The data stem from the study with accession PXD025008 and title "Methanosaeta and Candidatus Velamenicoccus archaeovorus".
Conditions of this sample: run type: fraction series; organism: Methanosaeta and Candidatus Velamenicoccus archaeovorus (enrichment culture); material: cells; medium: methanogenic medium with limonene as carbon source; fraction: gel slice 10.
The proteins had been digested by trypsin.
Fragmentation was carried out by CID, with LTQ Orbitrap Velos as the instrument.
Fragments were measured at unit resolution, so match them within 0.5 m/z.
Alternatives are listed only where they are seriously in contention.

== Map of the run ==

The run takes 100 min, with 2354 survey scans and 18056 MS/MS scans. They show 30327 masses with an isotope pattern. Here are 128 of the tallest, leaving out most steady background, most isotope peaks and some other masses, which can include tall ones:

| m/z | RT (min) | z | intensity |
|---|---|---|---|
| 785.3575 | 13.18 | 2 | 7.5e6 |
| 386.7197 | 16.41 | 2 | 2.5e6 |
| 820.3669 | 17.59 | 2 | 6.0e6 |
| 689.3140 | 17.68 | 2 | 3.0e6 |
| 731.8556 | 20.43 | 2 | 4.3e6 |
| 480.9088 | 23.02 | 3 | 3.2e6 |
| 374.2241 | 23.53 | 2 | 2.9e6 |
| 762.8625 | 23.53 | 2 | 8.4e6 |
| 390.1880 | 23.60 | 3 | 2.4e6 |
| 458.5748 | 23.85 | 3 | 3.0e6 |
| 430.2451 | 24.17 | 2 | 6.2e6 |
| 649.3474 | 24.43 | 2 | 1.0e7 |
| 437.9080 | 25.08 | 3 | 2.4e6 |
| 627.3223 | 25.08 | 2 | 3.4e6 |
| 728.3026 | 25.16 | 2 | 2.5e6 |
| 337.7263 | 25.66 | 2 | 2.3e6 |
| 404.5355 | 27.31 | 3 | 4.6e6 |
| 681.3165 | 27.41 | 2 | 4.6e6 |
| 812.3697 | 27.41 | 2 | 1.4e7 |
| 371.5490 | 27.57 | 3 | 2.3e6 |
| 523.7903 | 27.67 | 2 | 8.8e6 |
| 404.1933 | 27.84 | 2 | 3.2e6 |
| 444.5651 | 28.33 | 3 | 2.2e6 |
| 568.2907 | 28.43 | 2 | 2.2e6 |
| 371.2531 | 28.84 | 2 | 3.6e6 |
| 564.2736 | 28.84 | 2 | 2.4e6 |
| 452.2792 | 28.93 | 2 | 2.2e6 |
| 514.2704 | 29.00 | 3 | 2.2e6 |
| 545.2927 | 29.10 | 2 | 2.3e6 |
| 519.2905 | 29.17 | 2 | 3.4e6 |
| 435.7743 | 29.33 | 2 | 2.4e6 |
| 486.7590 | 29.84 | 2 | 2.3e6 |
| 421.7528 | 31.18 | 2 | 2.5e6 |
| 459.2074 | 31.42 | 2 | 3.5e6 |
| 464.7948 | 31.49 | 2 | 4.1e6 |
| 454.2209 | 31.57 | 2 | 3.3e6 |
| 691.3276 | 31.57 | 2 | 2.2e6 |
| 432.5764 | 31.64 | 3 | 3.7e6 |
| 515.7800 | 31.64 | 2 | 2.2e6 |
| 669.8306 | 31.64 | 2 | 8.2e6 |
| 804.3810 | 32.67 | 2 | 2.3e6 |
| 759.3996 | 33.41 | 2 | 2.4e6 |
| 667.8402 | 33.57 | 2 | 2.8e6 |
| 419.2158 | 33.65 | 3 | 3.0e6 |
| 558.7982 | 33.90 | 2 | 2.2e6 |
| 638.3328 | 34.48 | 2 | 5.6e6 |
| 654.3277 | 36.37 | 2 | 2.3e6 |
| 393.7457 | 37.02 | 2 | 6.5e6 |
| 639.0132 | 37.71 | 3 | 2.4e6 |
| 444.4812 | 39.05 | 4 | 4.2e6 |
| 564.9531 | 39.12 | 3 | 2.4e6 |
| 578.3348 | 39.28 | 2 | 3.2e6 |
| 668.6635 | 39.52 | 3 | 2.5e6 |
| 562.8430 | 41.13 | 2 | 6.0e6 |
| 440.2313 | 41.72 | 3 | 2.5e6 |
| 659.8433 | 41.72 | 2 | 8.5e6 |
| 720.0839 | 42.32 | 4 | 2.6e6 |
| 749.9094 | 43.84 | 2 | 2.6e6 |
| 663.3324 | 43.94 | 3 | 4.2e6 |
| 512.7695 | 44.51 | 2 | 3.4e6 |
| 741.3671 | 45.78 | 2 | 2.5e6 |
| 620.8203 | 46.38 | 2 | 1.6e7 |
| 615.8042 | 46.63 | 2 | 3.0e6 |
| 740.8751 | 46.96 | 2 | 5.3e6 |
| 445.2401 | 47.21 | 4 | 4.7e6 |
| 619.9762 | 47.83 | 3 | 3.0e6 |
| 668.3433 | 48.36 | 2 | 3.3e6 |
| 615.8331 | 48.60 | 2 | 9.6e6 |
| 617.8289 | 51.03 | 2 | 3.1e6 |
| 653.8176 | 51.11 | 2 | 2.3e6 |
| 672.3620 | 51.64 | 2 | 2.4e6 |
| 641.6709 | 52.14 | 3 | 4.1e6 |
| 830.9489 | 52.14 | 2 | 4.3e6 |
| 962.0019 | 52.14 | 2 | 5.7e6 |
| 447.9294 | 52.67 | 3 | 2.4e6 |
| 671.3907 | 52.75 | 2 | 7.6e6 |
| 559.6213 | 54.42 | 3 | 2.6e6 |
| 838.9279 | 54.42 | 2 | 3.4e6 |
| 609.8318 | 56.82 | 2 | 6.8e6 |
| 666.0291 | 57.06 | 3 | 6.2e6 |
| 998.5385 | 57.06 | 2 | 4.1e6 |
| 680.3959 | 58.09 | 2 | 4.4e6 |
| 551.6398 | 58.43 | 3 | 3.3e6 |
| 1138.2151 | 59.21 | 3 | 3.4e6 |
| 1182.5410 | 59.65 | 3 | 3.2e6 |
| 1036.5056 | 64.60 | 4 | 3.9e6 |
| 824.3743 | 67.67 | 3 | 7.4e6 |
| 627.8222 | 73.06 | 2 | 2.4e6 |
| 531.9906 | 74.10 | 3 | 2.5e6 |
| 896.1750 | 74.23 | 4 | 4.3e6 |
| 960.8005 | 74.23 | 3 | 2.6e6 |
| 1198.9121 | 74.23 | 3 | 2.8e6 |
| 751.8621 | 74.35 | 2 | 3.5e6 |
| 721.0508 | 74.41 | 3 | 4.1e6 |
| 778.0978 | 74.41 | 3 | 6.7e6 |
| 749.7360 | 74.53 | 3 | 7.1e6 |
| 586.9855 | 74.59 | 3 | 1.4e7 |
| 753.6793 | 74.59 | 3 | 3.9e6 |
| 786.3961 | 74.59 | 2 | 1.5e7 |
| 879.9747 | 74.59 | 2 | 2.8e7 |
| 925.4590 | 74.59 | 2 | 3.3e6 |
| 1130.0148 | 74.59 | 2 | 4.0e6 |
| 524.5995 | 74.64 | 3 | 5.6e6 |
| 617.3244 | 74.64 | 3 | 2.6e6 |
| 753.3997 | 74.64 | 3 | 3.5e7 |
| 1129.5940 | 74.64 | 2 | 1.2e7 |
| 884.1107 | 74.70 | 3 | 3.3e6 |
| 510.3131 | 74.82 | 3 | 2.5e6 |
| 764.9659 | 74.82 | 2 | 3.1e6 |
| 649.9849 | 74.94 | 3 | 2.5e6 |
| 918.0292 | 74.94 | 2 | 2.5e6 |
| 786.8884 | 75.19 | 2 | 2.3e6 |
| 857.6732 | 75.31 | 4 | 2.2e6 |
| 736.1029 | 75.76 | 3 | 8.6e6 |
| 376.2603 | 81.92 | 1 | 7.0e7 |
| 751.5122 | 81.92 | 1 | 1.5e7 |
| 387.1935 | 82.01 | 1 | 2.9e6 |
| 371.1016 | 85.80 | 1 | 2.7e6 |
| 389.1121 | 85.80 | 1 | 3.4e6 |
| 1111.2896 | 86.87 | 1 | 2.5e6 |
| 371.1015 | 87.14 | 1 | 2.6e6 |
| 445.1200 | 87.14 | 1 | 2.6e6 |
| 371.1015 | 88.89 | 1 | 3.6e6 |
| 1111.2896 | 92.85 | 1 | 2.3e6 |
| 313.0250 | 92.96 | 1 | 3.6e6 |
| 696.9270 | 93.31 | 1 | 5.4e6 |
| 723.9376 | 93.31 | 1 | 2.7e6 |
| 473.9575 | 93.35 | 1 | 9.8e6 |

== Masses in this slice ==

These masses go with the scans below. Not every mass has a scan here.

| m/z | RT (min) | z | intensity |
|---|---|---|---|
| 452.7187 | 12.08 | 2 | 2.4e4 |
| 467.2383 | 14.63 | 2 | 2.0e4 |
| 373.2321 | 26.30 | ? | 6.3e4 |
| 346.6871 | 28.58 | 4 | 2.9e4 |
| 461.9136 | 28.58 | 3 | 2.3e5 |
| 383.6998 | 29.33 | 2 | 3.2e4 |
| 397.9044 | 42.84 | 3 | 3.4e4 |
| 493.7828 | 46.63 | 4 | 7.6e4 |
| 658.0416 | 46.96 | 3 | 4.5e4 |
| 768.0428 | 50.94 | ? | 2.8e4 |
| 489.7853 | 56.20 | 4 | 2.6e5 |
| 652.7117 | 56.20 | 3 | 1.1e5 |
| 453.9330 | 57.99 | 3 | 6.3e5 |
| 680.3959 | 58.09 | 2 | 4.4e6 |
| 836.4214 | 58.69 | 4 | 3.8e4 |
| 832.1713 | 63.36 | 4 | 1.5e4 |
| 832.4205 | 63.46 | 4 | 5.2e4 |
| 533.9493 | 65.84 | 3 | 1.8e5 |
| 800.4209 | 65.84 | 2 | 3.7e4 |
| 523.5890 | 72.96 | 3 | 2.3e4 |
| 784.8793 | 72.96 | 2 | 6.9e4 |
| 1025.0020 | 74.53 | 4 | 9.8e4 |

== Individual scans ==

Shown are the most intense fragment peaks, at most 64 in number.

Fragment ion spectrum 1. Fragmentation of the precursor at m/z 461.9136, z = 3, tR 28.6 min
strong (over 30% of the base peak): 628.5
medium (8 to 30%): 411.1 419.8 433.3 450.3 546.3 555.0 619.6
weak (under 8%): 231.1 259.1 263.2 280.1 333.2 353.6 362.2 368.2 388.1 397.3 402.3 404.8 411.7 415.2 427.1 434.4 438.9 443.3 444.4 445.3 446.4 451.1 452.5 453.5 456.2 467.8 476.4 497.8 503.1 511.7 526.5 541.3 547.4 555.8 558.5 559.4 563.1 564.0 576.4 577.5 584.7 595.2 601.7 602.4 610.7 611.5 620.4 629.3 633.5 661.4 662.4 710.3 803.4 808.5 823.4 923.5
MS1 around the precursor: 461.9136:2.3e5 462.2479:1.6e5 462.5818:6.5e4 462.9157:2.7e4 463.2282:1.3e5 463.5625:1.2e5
Fragment annotation: 433.3 is y(4); 546.3 is y(5); 661.4 is y(6); 404.8 is y(7)++; 923.5 is y(8); 555.0 is y(10)++; 628.5 is y(11)++; 419.8 is b(7)++; 476.4 is b(8)++; 411.1 is b(7)-H2O++ or b(7)-NH3++; 619.6 is b(11)++ or y(11)-H2O++; 434.4 is y(4) iso1; 547.4 is y(5) iso1; 662.4 is y(6) iso1
Best match: KFGKDFDLASQK
Estimated confidence: very strong, 99%
Other possibilities: nothing close

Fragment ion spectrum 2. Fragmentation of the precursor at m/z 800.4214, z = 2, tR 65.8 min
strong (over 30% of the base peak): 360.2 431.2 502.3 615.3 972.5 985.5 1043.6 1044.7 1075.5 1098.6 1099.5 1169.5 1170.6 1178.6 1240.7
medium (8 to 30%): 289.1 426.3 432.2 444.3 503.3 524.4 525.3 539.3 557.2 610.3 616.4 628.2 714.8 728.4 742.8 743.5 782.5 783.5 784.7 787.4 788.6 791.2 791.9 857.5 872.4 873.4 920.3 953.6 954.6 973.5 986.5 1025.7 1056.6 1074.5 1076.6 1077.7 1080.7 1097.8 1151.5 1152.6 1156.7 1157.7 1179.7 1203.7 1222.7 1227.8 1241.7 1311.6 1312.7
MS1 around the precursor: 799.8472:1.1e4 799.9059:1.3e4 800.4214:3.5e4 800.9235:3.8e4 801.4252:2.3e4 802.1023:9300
Fragment annotation: 289.1 is y(2); 360.2 is y(3); 431.2 is y(4); 502.3 is y(5); 615.3 is y(6); 728.4 is y(7); 857.5 is y(8); 972.5 is y(9); 1043.6 is y(10); 1156.7 is y(11); 1227.8 is y(12); 444.3 is b(5); 557.2 is b(6); 628.2 is b(7); 743.5 is b(8); 872.4 is b(9); 985.5 is b(10); 1098.6 is b(11); 1169.5 is b(12); 1240.7 is b(13); 1311.6 is b(14); 426.3 is b(5)-H2O; 539.3 is b(6)-H2O; 610.3 is b(7)-H2O; 1151.5 is b(12)-H2O; 1222.7 is b(13)-H2O; 432.2 is y(4) iso1; 503.3 is y(5) iso1; 616.4 is y(6) iso1; 973.5 is y(9) iso1; 986.5 is b(10) iso1; 1044.7 is y(10) iso1; 1099.5 is b(11) iso1; 1152.6 is b(12)-H2O iso1; 1157.7 is y(11) iso1; 1170.6 is b(12) iso1; 1241.7 is b(13) iso1; 1312.7 is b(14) iso1
Best match: TAEAALADEIIAAANR
Estimated confidence: very strong, 99%
Other possibilities: nothing close

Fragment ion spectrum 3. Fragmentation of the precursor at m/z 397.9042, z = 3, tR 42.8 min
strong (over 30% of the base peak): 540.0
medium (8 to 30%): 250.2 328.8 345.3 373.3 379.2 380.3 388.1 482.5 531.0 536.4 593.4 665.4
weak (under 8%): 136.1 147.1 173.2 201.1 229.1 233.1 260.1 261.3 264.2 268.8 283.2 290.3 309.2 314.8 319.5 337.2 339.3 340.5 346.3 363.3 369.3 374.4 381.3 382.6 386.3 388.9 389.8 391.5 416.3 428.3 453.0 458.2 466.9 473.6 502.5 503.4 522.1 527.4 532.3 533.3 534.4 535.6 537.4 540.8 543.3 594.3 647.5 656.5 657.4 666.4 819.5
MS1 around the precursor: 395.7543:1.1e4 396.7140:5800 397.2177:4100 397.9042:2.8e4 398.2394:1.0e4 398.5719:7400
Fragment annotation: 147.1 is y(1); 260.1 is y(2); 373.3 is y(3); 536.4 is y(4); 665.4 is y(5); 482.5 is y(8)++; 540.0 is y(9)++; 229.1 is b(2); 428.3 is b(4); 527.4 is b(5); 264.2 is b(5)++; 656.5 is b(6); 328.8 is b(6)++; 819.5 is b(7); 466.9 is b(8)++; 531.0 is y(9)-H2O++; 339.3 is b(3)-H2O; 136.1 is imm(Y); 374.4 is y(3) iso1; 537.4 is y(4) iso1; 657.4 is b(6) iso1; 666.4 is y(5) iso1
Best match: LDKAVEYLLK
Estimated confidence: very strong, 99%
Other possibilities: nothing close

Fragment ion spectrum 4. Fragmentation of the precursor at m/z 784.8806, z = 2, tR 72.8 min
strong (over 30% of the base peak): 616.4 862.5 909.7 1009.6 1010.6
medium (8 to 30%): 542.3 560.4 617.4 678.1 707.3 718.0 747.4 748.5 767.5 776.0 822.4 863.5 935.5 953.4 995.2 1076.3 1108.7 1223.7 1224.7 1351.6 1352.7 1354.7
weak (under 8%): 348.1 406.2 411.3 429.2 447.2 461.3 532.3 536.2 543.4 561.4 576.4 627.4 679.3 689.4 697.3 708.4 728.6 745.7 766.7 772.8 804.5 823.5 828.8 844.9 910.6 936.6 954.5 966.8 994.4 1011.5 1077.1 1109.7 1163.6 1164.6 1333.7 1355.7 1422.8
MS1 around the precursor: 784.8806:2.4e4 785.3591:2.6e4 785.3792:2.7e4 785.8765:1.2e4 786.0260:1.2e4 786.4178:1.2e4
Fragment annotation: 406.2 is y(4); 616.4 is y(6); 747.4 is y(7); 862.5 is y(8); 1009.6 is y(9); 1108.7 is y(10); 1223.7 is y(11); 1354.7 is y(12); 678.1 is y(12)++; 728.6 is y(13)++; 461.3 is b(4); 560.4 is b(5); 707.3 is b(6); 822.4 is b(7); 953.4 is b(8); 1163.6 is b(10); 1351.6 is b(12); 1422.8 is b(13); 542.3 is b(5)-H2O; 689.4 is b(6)-H2O; 804.5 is b(7)-H2O; 935.5 is b(8)-H2O; 1333.7 is b(12)-H2O; 532.3 is a(5); 776.0 is precursor-H2O++; 543.4 is b(5)-H2O iso1; 561.4 is b(5) iso1; 617.4 is y(6) iso1; 708.4 is b(6) iso1; 748.5 is y(7) iso1; 823.5 is b(7) iso1; 863.5 is y(8) iso1; 936.6 is b(8)-H2O iso1; 954.5 is b(8) iso1; 1010.6 is y(9) iso1; 1109.7 is y(10) iso1; 1164.6 is b(10) iso1; 1224.7 is y(11) iso1; 1352.7 is b(12) iso1; 1355.7 is y(12) iso1
Best match: ITMDVFDMPIGMAK
Estimated confidence: very strong, 99%
Other possibilities: nothing close

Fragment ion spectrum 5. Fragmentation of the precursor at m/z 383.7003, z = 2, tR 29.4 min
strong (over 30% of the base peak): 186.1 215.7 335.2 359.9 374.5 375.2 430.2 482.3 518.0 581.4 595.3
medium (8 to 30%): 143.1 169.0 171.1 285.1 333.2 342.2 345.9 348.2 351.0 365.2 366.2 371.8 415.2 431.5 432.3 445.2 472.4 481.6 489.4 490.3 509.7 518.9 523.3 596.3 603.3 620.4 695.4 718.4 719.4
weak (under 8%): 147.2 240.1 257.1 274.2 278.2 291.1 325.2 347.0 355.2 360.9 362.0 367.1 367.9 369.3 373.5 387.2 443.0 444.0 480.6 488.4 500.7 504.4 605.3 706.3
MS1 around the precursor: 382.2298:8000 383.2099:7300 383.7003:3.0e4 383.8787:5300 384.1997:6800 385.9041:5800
Fragment annotation: 147.2 is y(1); 278.2 is y(2); 335.2 is y(3); 482.3 is y(4); 581.4 is y(5); 695.4 is y(6); 348.2 is y(6)++; 186.1 is b(2); 285.1 is b(3); 489.4 is b(5); 620.4 is b(6); 169.0 is b(2)-NH3; 415.2 is b(4)-NH3; 603.3 is b(6)-NH3; 375.2 is precursor-H2O++
Best match: ANVFGMK
Estimated confidence: very strong, 99%
Other possibilities: nothing close

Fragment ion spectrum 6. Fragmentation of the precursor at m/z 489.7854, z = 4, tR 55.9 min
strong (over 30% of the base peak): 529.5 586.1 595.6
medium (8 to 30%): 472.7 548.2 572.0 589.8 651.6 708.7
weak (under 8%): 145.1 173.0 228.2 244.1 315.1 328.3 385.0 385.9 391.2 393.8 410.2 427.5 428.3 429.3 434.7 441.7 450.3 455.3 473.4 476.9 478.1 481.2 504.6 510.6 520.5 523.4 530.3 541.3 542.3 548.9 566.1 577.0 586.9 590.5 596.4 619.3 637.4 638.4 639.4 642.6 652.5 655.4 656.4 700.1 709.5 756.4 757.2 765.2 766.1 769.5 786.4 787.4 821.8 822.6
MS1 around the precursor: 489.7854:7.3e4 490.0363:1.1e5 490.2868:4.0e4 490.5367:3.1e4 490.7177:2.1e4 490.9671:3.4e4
Fragment annotation: 529.5 is y(9)++; 586.1 is y(10)++; 651.6 is y(11)++; 708.7 is y(12)++; 472.7 is y(12)+++; 548.2 is y(14)+++; 572.0 is y(15)+++; 595.6 is y(16)+++; 173.0 is b(2); 244.1 is b(3); 315.1 is b(4); 428.3 is b(5); 655.4 is b(7); 786.4 is b(8); 450.3 is b(9)++; 638.4 is b(7)-NH3; 589.8 is y(16)-NH3+++ or y(16)-H2O+++; 429.3 is b(5) iso1; 639.4 is b(7)-NH3 iso1; 656.4 is b(7) iso1; 787.4 is b(8) iso1
Best match: TAAAILNMLSEKPEVLKK
Estimated confidence: very strong, 99%
Other possibilities: nothing close

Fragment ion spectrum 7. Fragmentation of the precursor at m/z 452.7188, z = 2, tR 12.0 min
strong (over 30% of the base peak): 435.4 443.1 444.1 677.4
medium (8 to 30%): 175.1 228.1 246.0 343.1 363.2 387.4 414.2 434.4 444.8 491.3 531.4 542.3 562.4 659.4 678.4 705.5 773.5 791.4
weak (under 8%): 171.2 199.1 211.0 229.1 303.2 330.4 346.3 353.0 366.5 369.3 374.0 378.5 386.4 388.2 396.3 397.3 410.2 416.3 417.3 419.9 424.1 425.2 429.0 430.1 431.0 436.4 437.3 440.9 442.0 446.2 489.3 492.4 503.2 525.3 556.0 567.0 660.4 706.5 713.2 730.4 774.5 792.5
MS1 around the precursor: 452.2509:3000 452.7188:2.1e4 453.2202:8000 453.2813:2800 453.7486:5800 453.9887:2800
Fragment annotation: 175.1 is y(1); 303.2 is y(2); 416.3 is y(3); 531.4 is y(4); 659.4 is y(5); 773.5 is y(6); 387.4 is y(6)++; 246.0 is b(2); 489.3 is b(4); 730.4 is b(6); 228.1 is b(2)-H2O; 346.3 is a(3); 444.1 is precursor-H2O++; 660.4 is y(5) iso1; 774.5 is y(6) iso1
Best match: MNQDIQR
Estimated confidence: strong, 85%
Other possibilities: nothing close

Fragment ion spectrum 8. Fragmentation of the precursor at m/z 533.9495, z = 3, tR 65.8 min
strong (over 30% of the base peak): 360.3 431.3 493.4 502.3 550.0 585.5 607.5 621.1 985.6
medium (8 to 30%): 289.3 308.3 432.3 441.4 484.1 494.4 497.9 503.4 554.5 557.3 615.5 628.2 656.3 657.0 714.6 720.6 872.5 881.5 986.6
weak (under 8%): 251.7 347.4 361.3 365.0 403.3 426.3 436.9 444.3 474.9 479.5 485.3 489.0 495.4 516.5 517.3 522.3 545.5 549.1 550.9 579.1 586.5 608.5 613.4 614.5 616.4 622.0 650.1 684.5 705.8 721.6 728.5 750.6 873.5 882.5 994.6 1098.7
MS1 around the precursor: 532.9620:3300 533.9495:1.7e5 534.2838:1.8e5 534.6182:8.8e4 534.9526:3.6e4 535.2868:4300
The same neutral mass as scan 2, at another charge and at about the same time. Shared peaks include that scan's b(10), b(11), y(2), y(3), y(4), y(5), y(6) and y(7).
Fragment annotation: 289.3 is y(2); 360.3 is y(3); 431.3 is y(4); 502.3 is y(5); 251.7 is y(5)++; 615.5 is y(6); 308.3 is y(6)++; 728.5 is y(7); 522.3 is y(10)++; 579.1 is y(11)++; 614.5 is y(12)++; 650.1 is y(13)++; 714.6 is y(14)++; 444.3 is b(5); 557.3 is b(6); 872.5 is b(9); 436.9 is b(9)++; 985.6 is b(10); 493.4 is b(10)++; 1098.7 is b(11); 550.0 is b(11)++; 585.5 is b(12)++; 621.1 is b(13)++; 656.3 is b(14)++; 426.3 is b(5)-H2O; 361.3 is y(3) iso1; 432.3 is y(4) iso1; 503.4 is y(5) iso1; 616.4 is y(6) iso1; 873.5 is b(9) iso1; 986.6 is b(10) iso1
Best match: TAEAALADEIIAAANR
Estimated confidence: very strong, 99%
Other possibilities: nothing close

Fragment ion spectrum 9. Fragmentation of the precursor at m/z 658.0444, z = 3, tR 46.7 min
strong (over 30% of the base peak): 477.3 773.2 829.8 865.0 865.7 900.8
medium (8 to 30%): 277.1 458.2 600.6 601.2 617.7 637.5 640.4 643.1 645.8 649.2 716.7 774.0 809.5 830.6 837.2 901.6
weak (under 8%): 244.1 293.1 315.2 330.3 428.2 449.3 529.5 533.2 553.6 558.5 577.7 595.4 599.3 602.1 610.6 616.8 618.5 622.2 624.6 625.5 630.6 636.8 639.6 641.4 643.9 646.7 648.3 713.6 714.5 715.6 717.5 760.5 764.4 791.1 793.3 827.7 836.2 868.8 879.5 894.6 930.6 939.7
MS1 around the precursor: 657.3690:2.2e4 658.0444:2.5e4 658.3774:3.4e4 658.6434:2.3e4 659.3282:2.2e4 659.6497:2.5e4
Against scan 6, this peptide measures about 16.00 Da heavier. The peaks in common include scan 6's b(3), b(4), b(5) and y(9)++. Shifted by that mass, divided by the ion's charge: scan 6's b(9)++ to 458.2, y(12)++ to 716.7.
Fragment annotation: 713.6 is y(6); 529.5 is y(9)++; 716.7 is y(12)++; 773.2 is y(13)++; 829.8 is y(14)++; 865.0 is y(15)++; 900.8 is y(16)++; 244.1 is b(3); 315.2 is b(4); 428.2 is b(5); 458.2 is b(9)++; 637.5 is b(7)-H2O
Best match: TAAAILNM(+15.99)LSEKPEVLKK
Estimated confidence: very strong, 98%
Other possibilities: nothing close

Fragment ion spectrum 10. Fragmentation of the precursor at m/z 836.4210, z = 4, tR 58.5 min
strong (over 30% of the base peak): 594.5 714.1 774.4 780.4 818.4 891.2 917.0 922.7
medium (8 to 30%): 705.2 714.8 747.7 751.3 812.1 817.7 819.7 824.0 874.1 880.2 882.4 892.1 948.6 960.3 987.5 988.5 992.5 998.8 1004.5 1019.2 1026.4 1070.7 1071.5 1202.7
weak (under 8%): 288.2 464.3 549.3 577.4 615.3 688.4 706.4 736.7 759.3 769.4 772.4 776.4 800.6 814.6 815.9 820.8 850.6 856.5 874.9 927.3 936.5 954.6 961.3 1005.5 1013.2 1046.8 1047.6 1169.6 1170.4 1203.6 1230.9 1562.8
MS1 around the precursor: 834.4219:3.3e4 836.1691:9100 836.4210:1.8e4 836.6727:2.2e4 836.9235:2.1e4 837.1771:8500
Fragment annotation: 288.2 is y(2); 615.3 is y(5); 714.1 is y(6); 882.4 is y(8); 594.5 is y(17)+++; 948.6 is y(18)++; 1070.7 is y(20)++; 747.7 is y(21)+++; 1169.6 is y(22)++; 780.4 is y(22)+++; 817.7 is y(23)+++; 922.7 is y(26)+++; 960.3 is y(27)+++; 464.3 is b(3); 577.4 is b(4); 705.2 is b(5); 776.4 is b(6); 1004.5 is b(8); 1202.7 is b(10); 759.3 is b(6)-NH3; 891.2 is b(7) or y(17)++; 1005.5 is b(8) iso1; 1203.6 is b(10) iso1
Best match: WYNIQADLPTPM(+15.99)DPPLHPATGKPAVPDDLR selected as M+1
Estimated confidence: strong, 85%
Other possibilities: nothing close

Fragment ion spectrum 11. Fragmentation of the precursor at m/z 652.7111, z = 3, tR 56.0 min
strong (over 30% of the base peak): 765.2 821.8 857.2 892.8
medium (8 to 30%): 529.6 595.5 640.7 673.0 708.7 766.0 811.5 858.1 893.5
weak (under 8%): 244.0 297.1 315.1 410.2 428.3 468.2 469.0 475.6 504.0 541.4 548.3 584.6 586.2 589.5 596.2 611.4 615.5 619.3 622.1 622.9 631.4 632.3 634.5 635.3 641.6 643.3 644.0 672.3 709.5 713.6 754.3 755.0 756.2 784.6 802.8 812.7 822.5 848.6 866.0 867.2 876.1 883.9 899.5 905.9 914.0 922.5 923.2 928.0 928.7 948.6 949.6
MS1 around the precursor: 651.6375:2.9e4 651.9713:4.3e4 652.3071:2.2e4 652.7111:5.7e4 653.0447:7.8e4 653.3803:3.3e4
The same neutral mass as scan 6, at another charge and at about the same time. The peaks in common include scan 6's b(4), b(5), y(9)++, y(12)++ and y(16)+++.
Fragment annotation: 529.6 is y(9)++; 708.7 is y(12)++; 765.2 is y(13)++; 821.8 is y(14)++; 857.2 is y(15)++; 892.8 is y(16)++; 595.5 is y(16)+++; 928.0 is y(17)++; 315.1 is b(4); 428.3 is b(5); 899.5 is b(9); 410.2 is b(5)-H2O
Best match: TAAAILNMLSEKPEVLKK
Estimated confidence: very strong, 99%
Other possibilities: nothing close

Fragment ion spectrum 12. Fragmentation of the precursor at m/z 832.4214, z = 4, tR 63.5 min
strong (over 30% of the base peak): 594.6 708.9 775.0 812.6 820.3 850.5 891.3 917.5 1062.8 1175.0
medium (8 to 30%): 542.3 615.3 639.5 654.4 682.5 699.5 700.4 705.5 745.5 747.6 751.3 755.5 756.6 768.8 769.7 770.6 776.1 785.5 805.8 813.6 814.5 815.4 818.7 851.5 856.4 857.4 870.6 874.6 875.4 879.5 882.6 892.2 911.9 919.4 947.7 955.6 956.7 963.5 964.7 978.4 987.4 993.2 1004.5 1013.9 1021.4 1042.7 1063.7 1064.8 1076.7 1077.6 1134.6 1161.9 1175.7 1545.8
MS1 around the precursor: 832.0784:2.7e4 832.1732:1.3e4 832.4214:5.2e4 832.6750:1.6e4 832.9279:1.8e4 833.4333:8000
Fragment annotation: 615.3 is y(5); 785.5 is y(7); 882.6 is y(8); 594.6 is y(17)+++; 1062.8 is y(20)++; 708.9 is y(20)+++; 1161.9 is y(22)++; 775.0 is y(22)+++; 812.6 is y(23)+++; 917.5 is y(26)+++; 993.2 is y(28)+++; 705.5 is b(5); 1004.5 is b(8); 1545.8 is b(13); 870.6 is b(15)++; 891.3 is b(7) or y(17)++; 1013.9 is y(19)++ or b(28)+++
Best match: WYNIQADLPTPMDPPLHPATGKPAVPDDLR selected as M+1
Estimated confidence: strong, 90%
Other possibilities: nothing close

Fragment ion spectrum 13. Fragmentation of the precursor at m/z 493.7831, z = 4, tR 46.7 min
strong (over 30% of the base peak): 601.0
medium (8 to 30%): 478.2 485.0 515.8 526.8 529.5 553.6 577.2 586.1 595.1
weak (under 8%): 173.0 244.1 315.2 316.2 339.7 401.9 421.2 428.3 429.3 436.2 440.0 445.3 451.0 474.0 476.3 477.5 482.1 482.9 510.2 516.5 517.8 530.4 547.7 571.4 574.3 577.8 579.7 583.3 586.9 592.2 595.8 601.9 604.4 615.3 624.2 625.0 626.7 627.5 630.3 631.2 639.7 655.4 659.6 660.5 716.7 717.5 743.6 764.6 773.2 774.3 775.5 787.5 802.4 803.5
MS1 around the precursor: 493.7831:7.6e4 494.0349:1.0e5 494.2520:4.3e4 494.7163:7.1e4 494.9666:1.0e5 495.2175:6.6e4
Same neutral mass as scan 9, at another charge and at about the same time. The peaks in common include that scan's b(4), b(5) and y(9)++.
Fragment annotation: 529.5 is y(9)++; 586.1 is y(10)++; 478.2 is y(12)+++; 515.8 is y(13)+++; 553.6 is y(14)+++; 601.0 is y(16)+++; 173.0 is b(2); 315.2 is b(4); 428.3 is b(5); 655.4 is b(7); 802.4 is b(8); 577.2 is y(15)+++ or y(10)-H2O++
Best match: TAAAILNM(+15.99)LSEKPEVLKK
Estimated confidence: very strong, 99%
Other possibilities: nothing close

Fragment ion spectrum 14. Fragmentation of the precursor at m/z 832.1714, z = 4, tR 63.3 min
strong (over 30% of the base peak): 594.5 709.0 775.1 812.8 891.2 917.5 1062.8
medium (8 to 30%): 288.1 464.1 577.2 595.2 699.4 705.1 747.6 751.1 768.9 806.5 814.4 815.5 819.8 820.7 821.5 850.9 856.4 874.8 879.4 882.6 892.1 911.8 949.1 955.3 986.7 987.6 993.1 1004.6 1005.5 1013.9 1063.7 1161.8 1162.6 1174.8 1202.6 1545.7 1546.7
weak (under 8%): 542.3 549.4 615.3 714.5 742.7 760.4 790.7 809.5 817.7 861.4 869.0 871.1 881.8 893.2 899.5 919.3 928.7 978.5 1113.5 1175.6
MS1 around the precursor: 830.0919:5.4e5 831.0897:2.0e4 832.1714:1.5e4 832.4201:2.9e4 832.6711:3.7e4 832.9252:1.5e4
Fragment annotation: 288.1 is y(2); 615.3 is y(5); 714.5 is y(6); 594.5 is y(17)+++; 1062.8 is y(20)++; 709.0 is y(20)+++; 1113.5 is y(21)++; 742.7 is y(21)+++; 1161.8 is y(22)++; 775.1 is y(22)+++; 812.8 is y(23)+++; 850.9 is y(24)+++; 874.8 is y(25)+++; 917.5 is y(26)+++; 993.1 is y(28)+++; 464.1 is b(3); 577.2 is b(4); 705.1 is b(5); 1004.6 is b(8); 1202.6 is b(10); 1545.7 is b(13); 861.4 is b(15)-H2O++; 549.4 is a(4); 882.6 is y(8) or y(17)-NH3++; 891.2 is y(17)++ or b(7); 986.7 is b(17)-H2O++ or b(8)-H2O; 1013.9 is y(19)++ or b(28)+++; 1005.5 is b(8) iso1; 1546.7 is b(13) iso1
Best match: WYNIQADLPTPMDPPLHPATGKPAVPDDLR
Estimated confidence: very strong, 99%
Other possibilities: nothing close

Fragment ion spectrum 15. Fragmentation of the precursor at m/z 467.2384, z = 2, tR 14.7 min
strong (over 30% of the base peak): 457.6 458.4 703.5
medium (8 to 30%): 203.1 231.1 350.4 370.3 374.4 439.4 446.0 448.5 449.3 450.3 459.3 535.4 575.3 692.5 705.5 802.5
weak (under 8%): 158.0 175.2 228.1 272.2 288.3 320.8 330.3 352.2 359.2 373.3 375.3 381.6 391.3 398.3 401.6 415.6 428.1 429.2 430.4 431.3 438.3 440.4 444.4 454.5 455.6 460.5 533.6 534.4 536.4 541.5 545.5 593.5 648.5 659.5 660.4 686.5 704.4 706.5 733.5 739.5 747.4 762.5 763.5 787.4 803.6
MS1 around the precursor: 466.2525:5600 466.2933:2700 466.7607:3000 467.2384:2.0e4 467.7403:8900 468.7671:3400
Fragment annotation: 575.3 is y(5); 703.5 is y(6); 802.5 is y(7); 231.1 is b(2); 359.2 is b(3); 787.4 is b(7); 203.1 is a(2); 704.4 is y(6) iso1; 803.6 is y(7) iso1
Best match: MVQEAVEK
Estimated confidence: strong, 90%
Other possibilities: nothing close

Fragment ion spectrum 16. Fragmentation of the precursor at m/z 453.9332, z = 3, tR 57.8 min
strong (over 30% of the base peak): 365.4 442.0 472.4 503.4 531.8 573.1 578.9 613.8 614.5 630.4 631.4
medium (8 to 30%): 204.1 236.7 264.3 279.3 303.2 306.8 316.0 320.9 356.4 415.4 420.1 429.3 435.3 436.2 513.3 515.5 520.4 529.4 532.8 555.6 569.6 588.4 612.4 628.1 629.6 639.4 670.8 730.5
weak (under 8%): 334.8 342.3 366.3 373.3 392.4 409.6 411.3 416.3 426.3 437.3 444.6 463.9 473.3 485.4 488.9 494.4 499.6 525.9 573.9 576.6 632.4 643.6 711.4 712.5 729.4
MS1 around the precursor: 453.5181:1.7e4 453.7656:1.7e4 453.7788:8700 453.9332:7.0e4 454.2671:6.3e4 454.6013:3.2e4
Fragment annotation: 204.1 is y(2); 303.2 is y(3); 503.4 is y(5); 631.4 is y(6); 730.5 is y(7); 415.4 is y(8)++; 494.4 is y(10)++; 373.3 is b(4); 316.0 is b(7)++; 729.4 is b(8); 365.4 is b(8)++; 429.3 is b(9)++; 529.4 is b(11)++; 578.9 is b(12)++; 513.3 is b(6)-H2O; 306.8 is b(7)-H2O++; 711.4 is b(8)-H2O; 520.4 is b(11)-H2O++; 632.4 is y(6) iso1
Best match: TGTIGTVVQSIVGK
Estimated confidence: very strong, 99%
Other possibilities: nothing close

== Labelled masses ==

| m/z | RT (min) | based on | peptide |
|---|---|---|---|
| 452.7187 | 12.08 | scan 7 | MNQDIQR |
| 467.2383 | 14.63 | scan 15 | MVQEAVEK |
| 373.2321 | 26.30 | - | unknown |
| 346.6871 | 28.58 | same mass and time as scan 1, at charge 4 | KFGKDFDLASQK |
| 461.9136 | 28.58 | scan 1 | KFGKDFDLASQK |
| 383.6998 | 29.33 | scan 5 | ANVFGMK |
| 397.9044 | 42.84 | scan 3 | LDKAVEYLLK |
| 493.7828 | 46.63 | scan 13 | TAAAILNM(+15.99)LSEKPEVLKK |
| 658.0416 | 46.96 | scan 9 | TAAAILNM(+15.99)LSEKPEVLKK |
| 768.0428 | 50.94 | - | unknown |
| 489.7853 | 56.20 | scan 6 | TAAAILNMLSEKPEVLKK |
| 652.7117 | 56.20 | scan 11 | TAAAILNMLSEKPEVLKK |
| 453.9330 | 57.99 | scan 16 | TGTIGTVVQSIVGK |
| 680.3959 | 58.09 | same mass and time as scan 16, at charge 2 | TGTIGTVVQSIVGK |
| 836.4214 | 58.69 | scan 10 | WYNIQADLPTPM(+15.99)DPPLHPATGKPAVPDDLR selected as M+1 |
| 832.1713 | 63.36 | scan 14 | WYNIQADLPTPMDPPLHPATGKPAVPDDLR |
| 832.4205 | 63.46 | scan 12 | WYNIQADLPTPMDPPLHPATGKPAVPDDLR selected as M+1 |
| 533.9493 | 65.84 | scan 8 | TAEAALADEIIAAANR |
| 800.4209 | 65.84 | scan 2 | TAEAALADEIIAAANR |
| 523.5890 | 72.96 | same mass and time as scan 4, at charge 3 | ITMDVFDMPIGMAK |
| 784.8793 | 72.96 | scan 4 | ITMDVFDMPIGMAK |
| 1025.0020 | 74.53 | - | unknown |